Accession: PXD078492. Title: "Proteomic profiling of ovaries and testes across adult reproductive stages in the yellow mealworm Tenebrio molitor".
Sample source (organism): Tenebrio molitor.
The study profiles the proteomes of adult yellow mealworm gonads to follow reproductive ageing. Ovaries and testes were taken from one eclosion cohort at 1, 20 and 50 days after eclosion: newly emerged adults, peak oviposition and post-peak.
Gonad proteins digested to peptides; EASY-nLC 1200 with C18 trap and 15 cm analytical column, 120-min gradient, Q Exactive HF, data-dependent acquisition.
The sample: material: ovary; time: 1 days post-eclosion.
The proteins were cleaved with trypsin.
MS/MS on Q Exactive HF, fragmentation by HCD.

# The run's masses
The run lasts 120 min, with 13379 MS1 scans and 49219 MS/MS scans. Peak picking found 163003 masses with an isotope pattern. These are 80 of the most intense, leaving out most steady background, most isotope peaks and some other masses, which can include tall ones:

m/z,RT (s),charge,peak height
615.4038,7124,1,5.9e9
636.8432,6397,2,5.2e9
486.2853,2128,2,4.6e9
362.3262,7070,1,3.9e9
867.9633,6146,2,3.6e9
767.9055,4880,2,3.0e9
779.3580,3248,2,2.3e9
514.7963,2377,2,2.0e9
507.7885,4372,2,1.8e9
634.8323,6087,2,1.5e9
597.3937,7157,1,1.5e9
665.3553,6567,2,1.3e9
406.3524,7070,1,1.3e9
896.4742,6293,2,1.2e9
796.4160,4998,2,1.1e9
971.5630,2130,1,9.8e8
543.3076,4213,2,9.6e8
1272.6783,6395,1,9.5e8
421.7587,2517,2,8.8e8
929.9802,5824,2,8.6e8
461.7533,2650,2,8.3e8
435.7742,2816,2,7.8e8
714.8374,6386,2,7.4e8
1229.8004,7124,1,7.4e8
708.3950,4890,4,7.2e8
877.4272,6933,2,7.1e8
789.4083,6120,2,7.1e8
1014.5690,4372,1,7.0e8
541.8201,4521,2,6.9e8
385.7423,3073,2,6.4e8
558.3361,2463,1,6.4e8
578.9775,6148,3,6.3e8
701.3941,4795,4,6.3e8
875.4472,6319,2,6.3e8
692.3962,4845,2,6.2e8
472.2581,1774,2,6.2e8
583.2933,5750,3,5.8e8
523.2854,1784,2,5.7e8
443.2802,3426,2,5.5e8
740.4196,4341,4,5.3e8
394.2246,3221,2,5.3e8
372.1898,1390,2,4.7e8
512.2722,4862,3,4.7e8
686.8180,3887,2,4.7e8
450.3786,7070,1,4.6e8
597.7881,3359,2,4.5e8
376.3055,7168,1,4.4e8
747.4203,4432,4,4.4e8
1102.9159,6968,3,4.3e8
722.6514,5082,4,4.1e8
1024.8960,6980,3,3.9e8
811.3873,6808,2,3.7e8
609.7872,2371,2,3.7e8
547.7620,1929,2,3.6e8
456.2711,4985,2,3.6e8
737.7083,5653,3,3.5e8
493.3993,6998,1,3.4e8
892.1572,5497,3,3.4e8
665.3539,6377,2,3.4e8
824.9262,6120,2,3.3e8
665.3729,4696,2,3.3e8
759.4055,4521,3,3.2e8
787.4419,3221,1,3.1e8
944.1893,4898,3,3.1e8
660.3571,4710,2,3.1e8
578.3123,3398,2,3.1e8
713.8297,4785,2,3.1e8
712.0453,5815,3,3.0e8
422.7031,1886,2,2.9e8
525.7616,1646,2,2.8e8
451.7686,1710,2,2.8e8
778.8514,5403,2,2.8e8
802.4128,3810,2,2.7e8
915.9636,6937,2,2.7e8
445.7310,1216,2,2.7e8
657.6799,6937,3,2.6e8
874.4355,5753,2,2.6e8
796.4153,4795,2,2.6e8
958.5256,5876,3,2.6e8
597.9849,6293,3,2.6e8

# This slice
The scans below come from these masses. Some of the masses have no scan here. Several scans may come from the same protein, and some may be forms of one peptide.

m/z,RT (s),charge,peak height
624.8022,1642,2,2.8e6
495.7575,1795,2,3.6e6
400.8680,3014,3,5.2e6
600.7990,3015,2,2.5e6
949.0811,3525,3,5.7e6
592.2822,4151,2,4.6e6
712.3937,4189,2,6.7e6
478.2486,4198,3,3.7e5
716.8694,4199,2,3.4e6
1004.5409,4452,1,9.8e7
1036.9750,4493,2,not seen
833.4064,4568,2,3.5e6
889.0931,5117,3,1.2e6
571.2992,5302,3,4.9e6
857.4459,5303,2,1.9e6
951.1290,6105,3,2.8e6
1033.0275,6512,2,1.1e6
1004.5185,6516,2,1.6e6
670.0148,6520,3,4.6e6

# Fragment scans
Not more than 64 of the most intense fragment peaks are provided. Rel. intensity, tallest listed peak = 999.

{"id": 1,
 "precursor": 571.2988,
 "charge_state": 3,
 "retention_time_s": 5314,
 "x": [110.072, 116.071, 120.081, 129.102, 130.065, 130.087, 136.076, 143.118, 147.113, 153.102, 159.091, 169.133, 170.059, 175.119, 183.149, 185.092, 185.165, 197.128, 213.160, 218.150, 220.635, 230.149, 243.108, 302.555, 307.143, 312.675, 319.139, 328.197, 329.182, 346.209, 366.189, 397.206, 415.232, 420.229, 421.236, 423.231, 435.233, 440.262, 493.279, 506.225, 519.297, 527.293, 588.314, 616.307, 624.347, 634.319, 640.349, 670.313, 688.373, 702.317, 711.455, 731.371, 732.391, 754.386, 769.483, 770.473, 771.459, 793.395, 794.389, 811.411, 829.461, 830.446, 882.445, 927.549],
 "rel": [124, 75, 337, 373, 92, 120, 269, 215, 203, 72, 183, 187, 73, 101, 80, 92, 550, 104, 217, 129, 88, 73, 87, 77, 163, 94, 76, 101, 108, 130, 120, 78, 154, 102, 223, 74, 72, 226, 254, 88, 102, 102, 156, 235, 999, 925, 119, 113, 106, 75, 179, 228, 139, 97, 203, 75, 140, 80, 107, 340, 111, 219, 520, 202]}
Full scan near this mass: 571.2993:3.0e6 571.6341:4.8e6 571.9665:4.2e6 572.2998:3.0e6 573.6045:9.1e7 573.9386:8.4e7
Candidates, best first:
#1 KYGLGDPVAGNFFQAK, probability 0.99
What each peak is:
y1 147.11
y2 218.15
y3 346.21
y4 493.28
y5 640.35
y6 754.39
y7 811.41
y8 882.45
b5 519.30
b6 634.32
b7 731.37
b7^2 366.19
b8 830.45
y1-18 129.10
y1-17 130.09
y3-18 328.20
y3-17 329.18
y7-17 794.39
b6-18 616.31
internal AGN 243.11
internal GNF 319.14
imm. F 120.08
imm. Y 136.08

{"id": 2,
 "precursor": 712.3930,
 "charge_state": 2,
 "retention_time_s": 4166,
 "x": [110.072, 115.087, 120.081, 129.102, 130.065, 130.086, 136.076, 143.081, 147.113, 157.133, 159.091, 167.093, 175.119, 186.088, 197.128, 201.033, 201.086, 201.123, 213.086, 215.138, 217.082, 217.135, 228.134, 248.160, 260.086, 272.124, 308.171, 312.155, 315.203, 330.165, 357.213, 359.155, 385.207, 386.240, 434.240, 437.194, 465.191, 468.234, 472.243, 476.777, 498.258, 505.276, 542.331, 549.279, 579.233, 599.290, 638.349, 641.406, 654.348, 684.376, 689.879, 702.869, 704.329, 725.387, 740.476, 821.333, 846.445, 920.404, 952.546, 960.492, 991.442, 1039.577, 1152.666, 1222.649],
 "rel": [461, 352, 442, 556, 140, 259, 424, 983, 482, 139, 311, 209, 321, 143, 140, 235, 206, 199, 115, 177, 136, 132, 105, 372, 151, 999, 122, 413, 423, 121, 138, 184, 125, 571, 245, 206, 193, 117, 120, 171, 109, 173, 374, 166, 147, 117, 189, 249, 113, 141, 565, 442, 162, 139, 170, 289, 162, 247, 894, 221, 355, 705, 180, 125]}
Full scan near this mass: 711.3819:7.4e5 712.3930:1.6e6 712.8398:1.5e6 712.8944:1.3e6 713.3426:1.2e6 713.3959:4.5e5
Candidates, best first:
#1 AAEISPDVVGVAPAK, probability 0.99
What each peak is:
y1 147.11
y3 315.20
y4 386.24
y6 542.33
y10 952.55
y10^2 476.78
y11 1039.58
y12 1152.67
b2 143.08
b3 272.12
b4 385.21
b5 472.24
y1-18 129.10
y1-17 130.09
y2-17 201.12
a2 115.09
a4 357.21
internal AE 201.09
internal PD 213.09
internal GVA 228.13
internal PDV 312.16
internal EIS 330.17

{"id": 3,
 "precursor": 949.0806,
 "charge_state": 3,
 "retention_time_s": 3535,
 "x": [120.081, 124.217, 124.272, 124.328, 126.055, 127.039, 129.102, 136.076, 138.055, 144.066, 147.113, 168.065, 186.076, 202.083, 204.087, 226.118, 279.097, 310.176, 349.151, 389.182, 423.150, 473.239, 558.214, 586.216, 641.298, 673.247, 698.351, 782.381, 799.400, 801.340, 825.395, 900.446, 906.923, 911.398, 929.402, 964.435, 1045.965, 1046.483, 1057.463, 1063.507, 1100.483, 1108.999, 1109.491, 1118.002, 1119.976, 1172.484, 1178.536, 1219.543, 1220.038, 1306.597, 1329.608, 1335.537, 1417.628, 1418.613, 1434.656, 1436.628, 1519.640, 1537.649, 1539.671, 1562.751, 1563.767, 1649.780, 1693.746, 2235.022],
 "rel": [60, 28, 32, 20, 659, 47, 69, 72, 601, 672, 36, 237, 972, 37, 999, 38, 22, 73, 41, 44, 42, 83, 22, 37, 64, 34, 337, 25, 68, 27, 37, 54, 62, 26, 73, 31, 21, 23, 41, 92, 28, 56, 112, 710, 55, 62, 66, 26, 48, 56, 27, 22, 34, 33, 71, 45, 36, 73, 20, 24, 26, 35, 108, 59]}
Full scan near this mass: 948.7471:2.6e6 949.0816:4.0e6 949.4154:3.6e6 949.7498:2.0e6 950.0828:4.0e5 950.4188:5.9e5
Candidates, best first: none found

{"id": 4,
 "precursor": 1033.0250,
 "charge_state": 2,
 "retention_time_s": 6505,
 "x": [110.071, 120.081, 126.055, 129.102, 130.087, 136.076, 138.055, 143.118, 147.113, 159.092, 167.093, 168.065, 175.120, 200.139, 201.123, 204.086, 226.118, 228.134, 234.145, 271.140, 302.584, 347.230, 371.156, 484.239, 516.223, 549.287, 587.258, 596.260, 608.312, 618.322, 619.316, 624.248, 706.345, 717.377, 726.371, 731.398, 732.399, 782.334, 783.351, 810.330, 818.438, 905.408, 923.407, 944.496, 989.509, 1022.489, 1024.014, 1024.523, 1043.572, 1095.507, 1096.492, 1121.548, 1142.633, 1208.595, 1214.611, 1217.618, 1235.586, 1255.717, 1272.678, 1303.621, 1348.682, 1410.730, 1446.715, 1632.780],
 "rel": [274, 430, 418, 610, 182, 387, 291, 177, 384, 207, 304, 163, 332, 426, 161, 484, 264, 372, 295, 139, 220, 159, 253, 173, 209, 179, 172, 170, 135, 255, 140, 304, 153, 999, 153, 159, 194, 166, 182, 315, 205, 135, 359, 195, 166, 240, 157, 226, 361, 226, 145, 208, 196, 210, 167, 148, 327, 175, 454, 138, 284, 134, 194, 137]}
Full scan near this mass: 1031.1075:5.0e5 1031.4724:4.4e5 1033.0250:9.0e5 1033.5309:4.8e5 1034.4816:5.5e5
Candidates, best first:
#1 EWNH(cam)WLVVNIPASDLSK, probability 0.70
#2 other, probability 0.30
What each peak is:
y1 147.11
y2 234.15
y3 347.23
y5 549.29
y7 717.38
y9 944.50
y10 1043.57
y11 1142.63
y12 1255.72
y14^2 818.44
b4 624.25
b5 810.33
b6 923.41
b7 1022.49
b8 1121.55
b9 1235.59
b10 1348.68
y1-18 129.10
y1-17 130.09
b6-18 905.41
a4 596.26
a5 782.33
precursor-18^2 1024.01
precursor-17^2 1024.52
internal PASD 371.16
internal PASDL 484.24
imm. H 110.07
imm. W 159.09

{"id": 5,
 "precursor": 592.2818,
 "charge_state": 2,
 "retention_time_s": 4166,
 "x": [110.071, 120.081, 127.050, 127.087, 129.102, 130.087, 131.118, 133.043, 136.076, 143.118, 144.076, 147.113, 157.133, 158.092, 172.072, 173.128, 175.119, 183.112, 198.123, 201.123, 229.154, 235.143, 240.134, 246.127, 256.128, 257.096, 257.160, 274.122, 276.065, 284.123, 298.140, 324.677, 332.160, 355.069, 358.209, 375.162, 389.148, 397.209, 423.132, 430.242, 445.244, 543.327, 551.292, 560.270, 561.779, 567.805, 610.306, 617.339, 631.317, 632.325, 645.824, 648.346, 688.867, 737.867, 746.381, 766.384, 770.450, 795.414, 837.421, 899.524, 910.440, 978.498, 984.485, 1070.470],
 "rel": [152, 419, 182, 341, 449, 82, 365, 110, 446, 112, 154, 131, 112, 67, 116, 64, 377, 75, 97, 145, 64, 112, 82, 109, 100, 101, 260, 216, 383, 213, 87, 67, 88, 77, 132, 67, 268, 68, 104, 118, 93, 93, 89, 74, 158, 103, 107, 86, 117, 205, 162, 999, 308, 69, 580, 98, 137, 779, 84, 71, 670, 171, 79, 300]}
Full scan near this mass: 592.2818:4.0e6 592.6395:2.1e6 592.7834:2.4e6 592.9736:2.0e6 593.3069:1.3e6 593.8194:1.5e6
Candidates, best first:
#1 IC(cam)DFPYNVR, probability 0.99
What each peak is:
y1 175.12
y4 551.29
y5 648.35
y5^2 324.68
y6 795.41
y7 910.44
y8 1070.47
b2 274.12
b3 389.15
y1-17 158.09
y2-17 257.16
y5-17 631.32
a2 246.13
internal C(cam)D 276.07
internal C(cam)DF 423.13
imm. F 120.08
imm. C(cam) 133.04
imm. Y 136.08

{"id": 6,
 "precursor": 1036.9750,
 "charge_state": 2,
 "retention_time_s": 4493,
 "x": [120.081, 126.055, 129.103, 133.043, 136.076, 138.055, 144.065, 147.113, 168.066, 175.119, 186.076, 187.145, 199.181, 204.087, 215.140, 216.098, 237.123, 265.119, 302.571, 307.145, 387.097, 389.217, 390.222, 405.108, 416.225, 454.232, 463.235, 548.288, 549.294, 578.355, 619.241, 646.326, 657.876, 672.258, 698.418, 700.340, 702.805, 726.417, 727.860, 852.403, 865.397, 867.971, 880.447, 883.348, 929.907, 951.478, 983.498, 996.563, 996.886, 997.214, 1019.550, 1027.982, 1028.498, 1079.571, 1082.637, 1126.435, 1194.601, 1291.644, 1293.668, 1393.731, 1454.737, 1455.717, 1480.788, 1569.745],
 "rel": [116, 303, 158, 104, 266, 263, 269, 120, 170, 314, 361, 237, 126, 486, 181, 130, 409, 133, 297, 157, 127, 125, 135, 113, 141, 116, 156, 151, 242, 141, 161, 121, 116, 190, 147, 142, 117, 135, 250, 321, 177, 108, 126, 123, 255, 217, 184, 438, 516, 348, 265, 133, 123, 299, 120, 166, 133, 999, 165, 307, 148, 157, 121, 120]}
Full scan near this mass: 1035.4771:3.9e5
Candidates, best first:
#1 TLEC(cam)DYPDKVYC(cam)ISGPR, probability 0.99
What each peak is:
y1 175.12
y4 416.23
y7 852.40
y8 951.48
y9 1079.57
y10 1194.60
y11 1291.64
y11^2 646.33
y12 1454.74
y12^2 727.86
y13 1569.75
y14^2 865.40
y15^2 929.91
b2 215.14
b5 619.24
a2 187.15
precursor-18^2 1027.98
internal EC(cam)D-18 387.10
internal EC(cam)D 405.11
imm. C(cam) 133.04
imm. Y 136.08

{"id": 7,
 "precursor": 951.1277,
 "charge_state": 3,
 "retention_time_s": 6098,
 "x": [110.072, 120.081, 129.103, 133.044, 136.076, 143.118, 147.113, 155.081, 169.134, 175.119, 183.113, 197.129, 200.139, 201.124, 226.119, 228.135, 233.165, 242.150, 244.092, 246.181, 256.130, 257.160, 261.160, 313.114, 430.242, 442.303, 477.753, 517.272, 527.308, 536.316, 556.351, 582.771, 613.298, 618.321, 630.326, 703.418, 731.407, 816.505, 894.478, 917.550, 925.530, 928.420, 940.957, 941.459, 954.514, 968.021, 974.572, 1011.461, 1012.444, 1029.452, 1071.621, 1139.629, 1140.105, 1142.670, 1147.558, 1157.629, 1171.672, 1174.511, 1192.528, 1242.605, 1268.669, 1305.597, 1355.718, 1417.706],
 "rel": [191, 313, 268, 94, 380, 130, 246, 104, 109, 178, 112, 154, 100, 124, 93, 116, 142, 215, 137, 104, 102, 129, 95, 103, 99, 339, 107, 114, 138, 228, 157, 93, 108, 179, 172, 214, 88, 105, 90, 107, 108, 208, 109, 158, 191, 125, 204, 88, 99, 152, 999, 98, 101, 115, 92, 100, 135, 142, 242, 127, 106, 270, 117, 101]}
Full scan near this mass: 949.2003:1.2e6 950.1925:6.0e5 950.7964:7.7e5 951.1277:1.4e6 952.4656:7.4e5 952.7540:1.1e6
Candidates, best first:
#1 FLNC(cam)AHGQTYIQDC(cam)APGTLFNPVVK as its M+1 isotope, probability 0.98
What each peak is:
y1 147.11
y2 246.18
y4 442.30
y5 556.35
y6 703.42
y7 816.51
y8 917.55
y9 974.57
y10 1071.62
y10^2 536.32
y11 1142.67
y13 1417.71
b2 261.16
b8 928.42
b9 1029.45
b10 1192.53
b11 1305.60
y1-18 129.10
y10-18^2 527.31
b9-18 1011.46
b9-17 1012.44
b10-18 1174.51
a2 233.17
internal PG 155.08
internal PV-28 169.13
internal PV 197.13
internal LN-28 200.14
internal APG 226.12
internal LN 228.14
internal IQ 242.15
internal QD 244.09
internal PGT 256.13
internal PGTLFN 630.33
imm. H 110.07
imm. F 120.08
imm. C(cam) 133.04
imm. Y 136.08

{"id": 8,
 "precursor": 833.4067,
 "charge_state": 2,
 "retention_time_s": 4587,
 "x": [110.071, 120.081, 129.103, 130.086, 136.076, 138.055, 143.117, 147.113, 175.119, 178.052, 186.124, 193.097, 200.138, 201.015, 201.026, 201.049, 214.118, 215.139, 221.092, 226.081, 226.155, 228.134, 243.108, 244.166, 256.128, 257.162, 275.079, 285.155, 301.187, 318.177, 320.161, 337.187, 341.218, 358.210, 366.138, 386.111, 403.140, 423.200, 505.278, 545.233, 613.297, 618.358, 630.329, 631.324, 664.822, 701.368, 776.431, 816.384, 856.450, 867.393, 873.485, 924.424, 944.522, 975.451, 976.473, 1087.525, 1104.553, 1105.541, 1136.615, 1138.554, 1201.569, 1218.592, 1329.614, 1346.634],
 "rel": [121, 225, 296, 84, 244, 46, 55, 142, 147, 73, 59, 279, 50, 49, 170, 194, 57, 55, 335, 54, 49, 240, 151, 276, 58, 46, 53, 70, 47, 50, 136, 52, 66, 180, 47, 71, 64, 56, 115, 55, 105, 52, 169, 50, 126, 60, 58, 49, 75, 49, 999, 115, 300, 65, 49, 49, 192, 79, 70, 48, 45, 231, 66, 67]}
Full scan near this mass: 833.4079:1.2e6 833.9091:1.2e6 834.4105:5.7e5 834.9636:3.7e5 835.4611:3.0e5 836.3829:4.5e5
Candidates, best first:
#1 GYVQNC(cam)APGTLFNPK, probability 0.99
What each peak is:
y1 147.11
y2 244.17
y3 358.21
y4 505.28
y5 618.36
y7 776.43
y8 873.49
y9 944.52
y10 1104.55
y11 1218.59
b2 221.09
b3 320.16
y1-18 129.10
y1-17 130.09
y2-18 226.16
y8-17 856.45
y10-17 1087.53
y11-17 1201.57
y12-17 1329.61
y12-18^2 664.82
b5-17 545.23
a2 193.10
internal VQ-28 200.14
internal TL 215.14
internal VQ 228.13
internal QN 243.11
internal PGT 256.13
internal NC(cam) 275.08
internal QNC(cam) 403.14
internal PGTLFN 630.33
imm. F 120.08
imm. Y 136.08

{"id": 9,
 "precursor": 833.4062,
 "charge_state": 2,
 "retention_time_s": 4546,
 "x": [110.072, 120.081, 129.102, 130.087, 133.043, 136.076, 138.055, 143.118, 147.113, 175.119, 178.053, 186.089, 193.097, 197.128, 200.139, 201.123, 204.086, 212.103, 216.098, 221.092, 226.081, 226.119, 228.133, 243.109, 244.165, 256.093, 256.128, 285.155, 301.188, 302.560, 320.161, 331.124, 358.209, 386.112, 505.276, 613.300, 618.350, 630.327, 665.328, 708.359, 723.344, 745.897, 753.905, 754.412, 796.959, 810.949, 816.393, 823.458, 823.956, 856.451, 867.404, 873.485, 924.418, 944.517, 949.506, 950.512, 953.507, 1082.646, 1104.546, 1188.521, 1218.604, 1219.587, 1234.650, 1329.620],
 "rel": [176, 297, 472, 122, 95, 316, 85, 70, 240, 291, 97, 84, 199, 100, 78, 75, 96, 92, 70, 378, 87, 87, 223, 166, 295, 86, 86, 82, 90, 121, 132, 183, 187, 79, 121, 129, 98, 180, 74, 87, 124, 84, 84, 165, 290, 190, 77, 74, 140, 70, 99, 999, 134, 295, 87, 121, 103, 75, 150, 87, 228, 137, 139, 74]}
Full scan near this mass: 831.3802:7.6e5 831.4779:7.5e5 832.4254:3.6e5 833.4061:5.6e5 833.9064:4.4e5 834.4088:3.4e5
The same precursor as scan 8. The peaks in common include scan 8's y2, y3, y4, y5, y8, y9, y10 and y11.
Candidates, best first:
#1 GYVQNC(cam)APGTLFNPK, probability 0.99
What each peak is:
y1 147.11
y2 244.17
y3 358.21
y4 505.28
y5 618.35
y8 873.49
y9 944.52
y10 1104.55
y11 1218.60
b2 221.09
b3 320.16
y1-18 129.10
y1-17 130.09
y8-17 856.45
y12-17 1329.62
a2 193.10
internal VQ-28 200.14
internal NP 212.10
internal APG 226.12
internal VQ 228.13
internal QN 243.11
internal PGT 256.13
internal PGTLFN 630.33
imm. F 120.08
imm. C(cam) 133.04
imm. Y 136.08

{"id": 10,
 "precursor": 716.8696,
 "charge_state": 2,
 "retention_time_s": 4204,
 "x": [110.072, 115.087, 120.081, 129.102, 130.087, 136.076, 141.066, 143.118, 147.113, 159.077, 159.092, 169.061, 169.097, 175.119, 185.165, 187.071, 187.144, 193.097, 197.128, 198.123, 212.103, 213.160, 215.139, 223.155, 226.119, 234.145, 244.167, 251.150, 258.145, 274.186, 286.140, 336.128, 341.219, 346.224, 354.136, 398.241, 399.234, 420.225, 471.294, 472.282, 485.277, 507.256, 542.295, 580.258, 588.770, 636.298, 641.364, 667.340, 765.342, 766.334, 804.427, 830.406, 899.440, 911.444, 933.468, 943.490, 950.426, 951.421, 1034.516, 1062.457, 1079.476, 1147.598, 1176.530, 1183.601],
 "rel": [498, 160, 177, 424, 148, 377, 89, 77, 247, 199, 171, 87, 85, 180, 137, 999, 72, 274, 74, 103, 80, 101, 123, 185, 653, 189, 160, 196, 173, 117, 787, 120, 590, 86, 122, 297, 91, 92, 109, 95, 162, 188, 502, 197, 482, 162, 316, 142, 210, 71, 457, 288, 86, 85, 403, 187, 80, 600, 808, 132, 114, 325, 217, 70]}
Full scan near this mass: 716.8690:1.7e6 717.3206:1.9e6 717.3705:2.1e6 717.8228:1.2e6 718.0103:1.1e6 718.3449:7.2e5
Candidates, best first:
#1 GEVLTEYVGSGPPK, probability 0.99
What each peak is:
y1 147.11
y2 244.17
y3 341.22
y4 398.24
y5 485.28
y6 542.30
y7 641.36
y8 804.43
y9 933.47
y10 1034.52
y11 1147.60
b2 187.07
b3 286.14
y1-18 129.10
y1-17 130.09
b2-18 169.06
a2 159.08
a3 258.15
internal VL-28 185.17
internal LT-28 187.14
internal LT-18 197.13
internal VL 213.16
internal LT 215.14
imm. Y 136.08

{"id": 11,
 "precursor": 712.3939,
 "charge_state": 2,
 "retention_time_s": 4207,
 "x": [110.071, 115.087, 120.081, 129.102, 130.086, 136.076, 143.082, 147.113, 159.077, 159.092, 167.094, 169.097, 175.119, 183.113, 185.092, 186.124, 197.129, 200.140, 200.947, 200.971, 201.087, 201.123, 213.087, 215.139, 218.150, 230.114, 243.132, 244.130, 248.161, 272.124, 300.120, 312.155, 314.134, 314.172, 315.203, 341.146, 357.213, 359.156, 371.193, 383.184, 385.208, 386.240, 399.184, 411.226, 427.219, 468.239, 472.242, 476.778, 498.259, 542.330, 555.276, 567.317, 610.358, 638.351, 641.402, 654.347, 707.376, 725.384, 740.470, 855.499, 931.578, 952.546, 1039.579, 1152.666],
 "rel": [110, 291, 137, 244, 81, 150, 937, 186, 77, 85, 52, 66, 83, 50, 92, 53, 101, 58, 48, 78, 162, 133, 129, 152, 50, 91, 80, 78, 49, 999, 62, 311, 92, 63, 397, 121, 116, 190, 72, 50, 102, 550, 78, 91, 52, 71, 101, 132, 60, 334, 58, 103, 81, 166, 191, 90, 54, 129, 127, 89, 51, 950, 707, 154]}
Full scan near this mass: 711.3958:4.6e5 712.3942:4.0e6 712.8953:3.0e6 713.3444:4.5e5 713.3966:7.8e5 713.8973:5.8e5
The same precursor as scan 2. Shared peaks include scan 2's y1, y3, y4, y6, y10, y10^2, y11 and y12.
Candidates, best first:
#1 AAEISPDVVGVAPAK, probability 0.99
What each peak is:
y1 147.11
y2 218.15
y3 315.20
y4 386.24
y6 542.33
y7 641.40
y8 740.47
y9 855.50
y10 952.55
y10^2 476.78
y11 1039.58
y12 1152.67
b2 143.08
b3 272.12
b4 385.21
b5 472.24
y1-18 129.10
y1-17 130.09
y2-18 200.14
y2-17 201.12
a2 115.09
a3 244.13
a4 357.21
internal AP 169.10
internal SP 185.09
internal AE 201.09
internal PD 213.09
internal EI-28 215.14
internal EI 243.13
internal SPD 300.12
internal PDV 312.16
internal AEI 314.17
internal DVVG 371.19
internal PDVV 411.23
internal EISP 427.22
internal PDVVGV 567.32

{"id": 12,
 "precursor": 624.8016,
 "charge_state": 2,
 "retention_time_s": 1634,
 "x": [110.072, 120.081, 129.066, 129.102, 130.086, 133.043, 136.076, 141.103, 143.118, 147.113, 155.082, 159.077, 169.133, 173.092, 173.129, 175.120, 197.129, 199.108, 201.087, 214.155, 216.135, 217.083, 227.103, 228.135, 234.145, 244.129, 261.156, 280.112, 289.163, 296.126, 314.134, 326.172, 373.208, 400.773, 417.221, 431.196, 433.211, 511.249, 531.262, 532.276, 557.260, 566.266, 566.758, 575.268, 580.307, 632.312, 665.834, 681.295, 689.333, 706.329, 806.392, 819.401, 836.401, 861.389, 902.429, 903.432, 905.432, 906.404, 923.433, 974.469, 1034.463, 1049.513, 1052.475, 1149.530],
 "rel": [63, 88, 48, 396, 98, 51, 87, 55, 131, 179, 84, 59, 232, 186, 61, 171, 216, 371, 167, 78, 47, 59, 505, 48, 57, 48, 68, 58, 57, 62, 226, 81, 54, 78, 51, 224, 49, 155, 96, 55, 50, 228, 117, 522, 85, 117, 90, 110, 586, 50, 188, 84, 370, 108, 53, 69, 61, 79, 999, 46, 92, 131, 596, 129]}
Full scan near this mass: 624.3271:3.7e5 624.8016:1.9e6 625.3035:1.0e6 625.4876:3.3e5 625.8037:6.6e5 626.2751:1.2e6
Candidates, best first:
#1 VPESFGTNQNR, probability 0.99
What each peak is:
y1 175.12
y2 289.16
y3 417.22
y4 531.26
y5 632.31
y6 689.33
y7 836.40
y8 923.43
y9 1052.48
y10 1149.53
y10^2 575.27
b2 197.13
b3 326.17
y8-17 906.40
y9-18 1034.46
y10-18^2 566.27
y10-17^2 566.76
a2 169.13
internal GT 159.08
internal PE-28 199.11
internal ES 217.08
internal PE 227.10
internal PES-18 296.13
internal PES 314.13
imm. F 120.08

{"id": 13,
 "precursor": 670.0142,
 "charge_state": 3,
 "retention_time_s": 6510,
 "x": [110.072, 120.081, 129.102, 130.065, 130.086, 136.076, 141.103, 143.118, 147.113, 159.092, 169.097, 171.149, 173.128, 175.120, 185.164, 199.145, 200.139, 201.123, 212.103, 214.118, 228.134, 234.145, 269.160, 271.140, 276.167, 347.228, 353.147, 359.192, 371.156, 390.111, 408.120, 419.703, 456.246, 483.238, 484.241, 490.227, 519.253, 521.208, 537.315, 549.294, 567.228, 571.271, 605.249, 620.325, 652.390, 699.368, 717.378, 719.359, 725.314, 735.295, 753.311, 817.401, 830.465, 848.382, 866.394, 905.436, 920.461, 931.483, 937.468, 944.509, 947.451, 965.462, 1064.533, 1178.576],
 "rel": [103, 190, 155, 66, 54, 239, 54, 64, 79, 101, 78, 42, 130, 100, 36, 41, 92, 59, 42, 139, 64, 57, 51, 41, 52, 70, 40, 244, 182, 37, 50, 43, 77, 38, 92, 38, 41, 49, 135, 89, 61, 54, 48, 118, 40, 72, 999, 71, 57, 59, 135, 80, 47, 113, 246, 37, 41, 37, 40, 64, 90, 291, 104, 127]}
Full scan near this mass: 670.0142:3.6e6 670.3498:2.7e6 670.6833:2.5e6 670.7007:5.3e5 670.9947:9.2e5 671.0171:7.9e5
Candidates, best first:
#1 EWNHWLVVNIPASDLSK, probability 0.99
What each peak is:
y1 147.11
y2 234.15
y3 347.23
y5 549.29
y6 620.33
y7 717.38
y7^2 359.19
y8 830.47
y9 944.51
b4 567.23
b5 753.31
b6 866.39
b7 965.46
b7^2 483.24
b8 1064.53
b9 1178.58
y1-18 129.10
y1-17 130.09
y7-18 699.37
b5-18 735.30
b6-18 848.38
b7-18 947.45
a5 725.31
a7 937.47
internal PA-28 141.10
internal PA 169.10
internal VV-28 171.15
internal LS-28 173.13
internal VV 199.15
internal NI-28 200.14
internal LS 201.12
internal VN 214.12
internal NI 228.13
internal PASD 371.16
internal PASDL 484.24
internal PASDLS 571.27
imm. H 110.07
imm. W 159.09

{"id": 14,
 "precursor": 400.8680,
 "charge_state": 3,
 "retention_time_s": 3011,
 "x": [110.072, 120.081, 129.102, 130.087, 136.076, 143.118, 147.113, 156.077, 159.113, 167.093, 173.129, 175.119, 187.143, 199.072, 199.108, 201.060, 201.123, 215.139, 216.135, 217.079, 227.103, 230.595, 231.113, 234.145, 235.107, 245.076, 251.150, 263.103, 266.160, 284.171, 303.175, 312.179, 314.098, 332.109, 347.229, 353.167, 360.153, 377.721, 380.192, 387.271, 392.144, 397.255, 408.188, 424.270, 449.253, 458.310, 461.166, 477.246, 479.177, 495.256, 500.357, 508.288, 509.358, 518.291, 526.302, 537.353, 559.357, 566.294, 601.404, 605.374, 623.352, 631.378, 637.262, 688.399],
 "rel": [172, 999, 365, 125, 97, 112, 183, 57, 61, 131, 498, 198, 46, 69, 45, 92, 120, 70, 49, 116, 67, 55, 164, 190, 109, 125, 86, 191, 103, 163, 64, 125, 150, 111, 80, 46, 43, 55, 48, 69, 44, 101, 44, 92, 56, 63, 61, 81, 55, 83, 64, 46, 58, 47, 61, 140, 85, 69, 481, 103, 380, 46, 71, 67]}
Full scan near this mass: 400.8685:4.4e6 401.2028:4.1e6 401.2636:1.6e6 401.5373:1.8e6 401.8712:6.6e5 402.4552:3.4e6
Candidates, best first:
#1 FDESVPELHK, probability 0.99
What each peak is:
y1 147.11
y2 284.17
y3 397.26
y4 526.30
y5 623.35
y5^2 312.18
b2 263.10
b3 392.14
b4 479.18
y1-18 129.10
y1-17 130.09
y2-18 266.16
y4-18 508.29
y5-18^2 303.18
b4-18 461.17
a2 235.11
internal DES-18 314.10
internal DES 332.11
internal ELH 380.19
internal PELH 477.25
imm. H 110.07
imm. F 120.08

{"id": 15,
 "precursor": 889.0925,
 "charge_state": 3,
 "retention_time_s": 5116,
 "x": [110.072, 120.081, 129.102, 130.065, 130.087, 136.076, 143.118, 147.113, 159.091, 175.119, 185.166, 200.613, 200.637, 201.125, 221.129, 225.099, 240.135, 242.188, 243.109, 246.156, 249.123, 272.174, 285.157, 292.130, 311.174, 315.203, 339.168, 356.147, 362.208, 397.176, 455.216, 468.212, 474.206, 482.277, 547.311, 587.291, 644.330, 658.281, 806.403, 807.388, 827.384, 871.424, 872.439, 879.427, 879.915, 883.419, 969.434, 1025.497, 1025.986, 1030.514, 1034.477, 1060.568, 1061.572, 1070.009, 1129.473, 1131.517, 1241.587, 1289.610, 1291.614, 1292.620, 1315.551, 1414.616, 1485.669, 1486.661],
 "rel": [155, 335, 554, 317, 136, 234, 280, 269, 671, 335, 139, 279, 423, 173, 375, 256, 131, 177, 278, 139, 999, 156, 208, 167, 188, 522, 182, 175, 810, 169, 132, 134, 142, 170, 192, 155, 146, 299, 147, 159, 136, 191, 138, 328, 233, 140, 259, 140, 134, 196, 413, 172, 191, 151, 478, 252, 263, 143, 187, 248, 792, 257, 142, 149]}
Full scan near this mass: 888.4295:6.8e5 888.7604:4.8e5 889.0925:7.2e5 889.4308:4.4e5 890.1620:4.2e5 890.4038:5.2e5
Candidates, best first:
#1 LGNELAPEEVKDEPQAEWEADPAK, probability 0.90
What each peak is:
y1 147.11
y3 315.20
y11 1241.59
y13 1485.67
y14^2 807.39
y18^2 1034.48
y19^2 1070.01
b3 285.16
y1-18 129.10
y1-17 130.09
y2-17 201.13
b4-17 397.18
b8-18 806.40
a2 143.12
precursor-17^3 883.42
internal PEE 356.15
internal PEEV 455.22
imm. W 159.09
y13 iso1 1486.66

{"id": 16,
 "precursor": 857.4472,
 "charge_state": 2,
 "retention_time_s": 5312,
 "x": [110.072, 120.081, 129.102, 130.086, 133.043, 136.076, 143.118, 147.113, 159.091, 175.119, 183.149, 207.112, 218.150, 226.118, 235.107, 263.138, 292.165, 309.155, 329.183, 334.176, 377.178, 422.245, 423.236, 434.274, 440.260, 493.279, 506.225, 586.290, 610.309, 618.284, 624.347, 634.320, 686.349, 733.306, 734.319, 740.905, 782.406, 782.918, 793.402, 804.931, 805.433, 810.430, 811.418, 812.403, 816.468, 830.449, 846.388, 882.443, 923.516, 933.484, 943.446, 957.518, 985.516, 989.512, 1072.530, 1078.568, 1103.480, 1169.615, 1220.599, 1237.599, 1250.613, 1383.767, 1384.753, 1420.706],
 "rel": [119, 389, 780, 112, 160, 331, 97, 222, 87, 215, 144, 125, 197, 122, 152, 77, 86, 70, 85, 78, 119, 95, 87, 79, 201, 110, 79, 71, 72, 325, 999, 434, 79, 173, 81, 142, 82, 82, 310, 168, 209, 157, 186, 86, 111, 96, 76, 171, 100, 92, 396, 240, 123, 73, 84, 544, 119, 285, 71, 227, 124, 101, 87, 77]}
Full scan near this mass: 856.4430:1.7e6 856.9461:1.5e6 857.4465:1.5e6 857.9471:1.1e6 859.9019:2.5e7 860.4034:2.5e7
Candidates, best first:
#1 KYGLGDPVAGNFFQAK as its M+2 isotope, probability 0.99
What each peak is:
y1 147.11
y2 218.15
y4 493.28
y7 811.42
y8 882.44
y10 1078.57
y12 1250.61
y14 1420.71
b2 292.17
b6 634.32
b8 830.45
b11 1072.53
b12^2 610.31
y1-18 129.10
y1-17 130.09
y3-17 329.18
internal YGL 334.18
imm. F 120.08
imm. Y 136.08

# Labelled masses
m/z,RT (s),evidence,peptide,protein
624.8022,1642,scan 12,VPESFGTNQNR,limulus clotting factor C (A0A8F2D8H6)
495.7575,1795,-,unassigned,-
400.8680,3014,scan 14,FDESVPELHK,Phosphatidylethanolamine-binding protein (A0A8J6L7F3)
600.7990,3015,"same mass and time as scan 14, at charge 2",FDESVPELHK,Phosphatidylethanolamine-binding protein (A0A8J6L7F3)
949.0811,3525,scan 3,unassigned,-
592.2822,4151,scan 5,IC(cam)DFPYNVR,limulus clotting factor C (A0A8F2D8H6)
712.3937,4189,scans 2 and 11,AAEISPDVVGVAPAK,Phosphatidylethanolamine-binding protein (A0A8J6L7F3)
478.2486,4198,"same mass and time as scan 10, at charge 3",GEVLTEYVGSGPPK,Phosphatidylethanolamine-binding protein (A0A8J6L7F3)
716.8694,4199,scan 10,GEVLTEYVGSGPPK,Phosphatidylethanolamine-binding protein (A0A8J6L7F3)
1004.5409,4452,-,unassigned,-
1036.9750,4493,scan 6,TLEC(cam)DYPDKVYC(cam)ISGPR,limulus clotting factor C (A0A8F2D8H6)
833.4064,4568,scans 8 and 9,GYVQNC(cam)APGTLFNPK,limulus clotting factor C (A0A8F2D8H6)
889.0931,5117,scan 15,LGNELAPEEVKDEPQAEWEADPAK,Phosphatidylethanolamine-binding protein (A0A8J6L7F3)
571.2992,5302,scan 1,KYGLGDPVAGNFFQAK,Phosphatidylethanolamine-binding protein (A0A8J6L7F3)
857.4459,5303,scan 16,KYGLGDPVAGNFFQAK as its M+2 isotope,Phosphatidylethanolamine-binding protein (A0A8J6L7F3)
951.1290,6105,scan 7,FLNC(cam)AHGQTYIQDC(cam)APGTLFNPVVK as its M+1 isotope,limulus clotting factor C (A0A8F2D8H6)
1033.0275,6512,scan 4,EWNH(cam)WLVVNIPASDLSK (uncertain),"Phosphatidylethanolamine-binding protein (A0A8J6L7F3), if the peptide is right"
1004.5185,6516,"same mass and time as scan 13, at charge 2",EWNHWLVVNIPASDLSK,Phosphatidylethanolamine-binding protein (A0A8J6L7F3)
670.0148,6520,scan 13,EWNHWLVVNIPASDLSK,Phosphatidylethanolamine-binding protein (A0A8J6L7F3)

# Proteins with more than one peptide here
- Scans 1, 2, 10, 11, 13, 14, 15 and 16: 6 peptides of Phosphatidylethanolamine-binding protein (GEV33_014089, A0A8J6L7F3). These scans cover residues 30-44, 103-133, 176-201 and 251-274 of its 580 residues. Scan 4 may belong here too.
- Scans 5, 6, 7, 8, 9 and 12: 5 peptides of limulus clotting factor C (A0A8F2D8H6). These scans cover residues 163-194, 320-353 and 699-709 of its 1672 residues.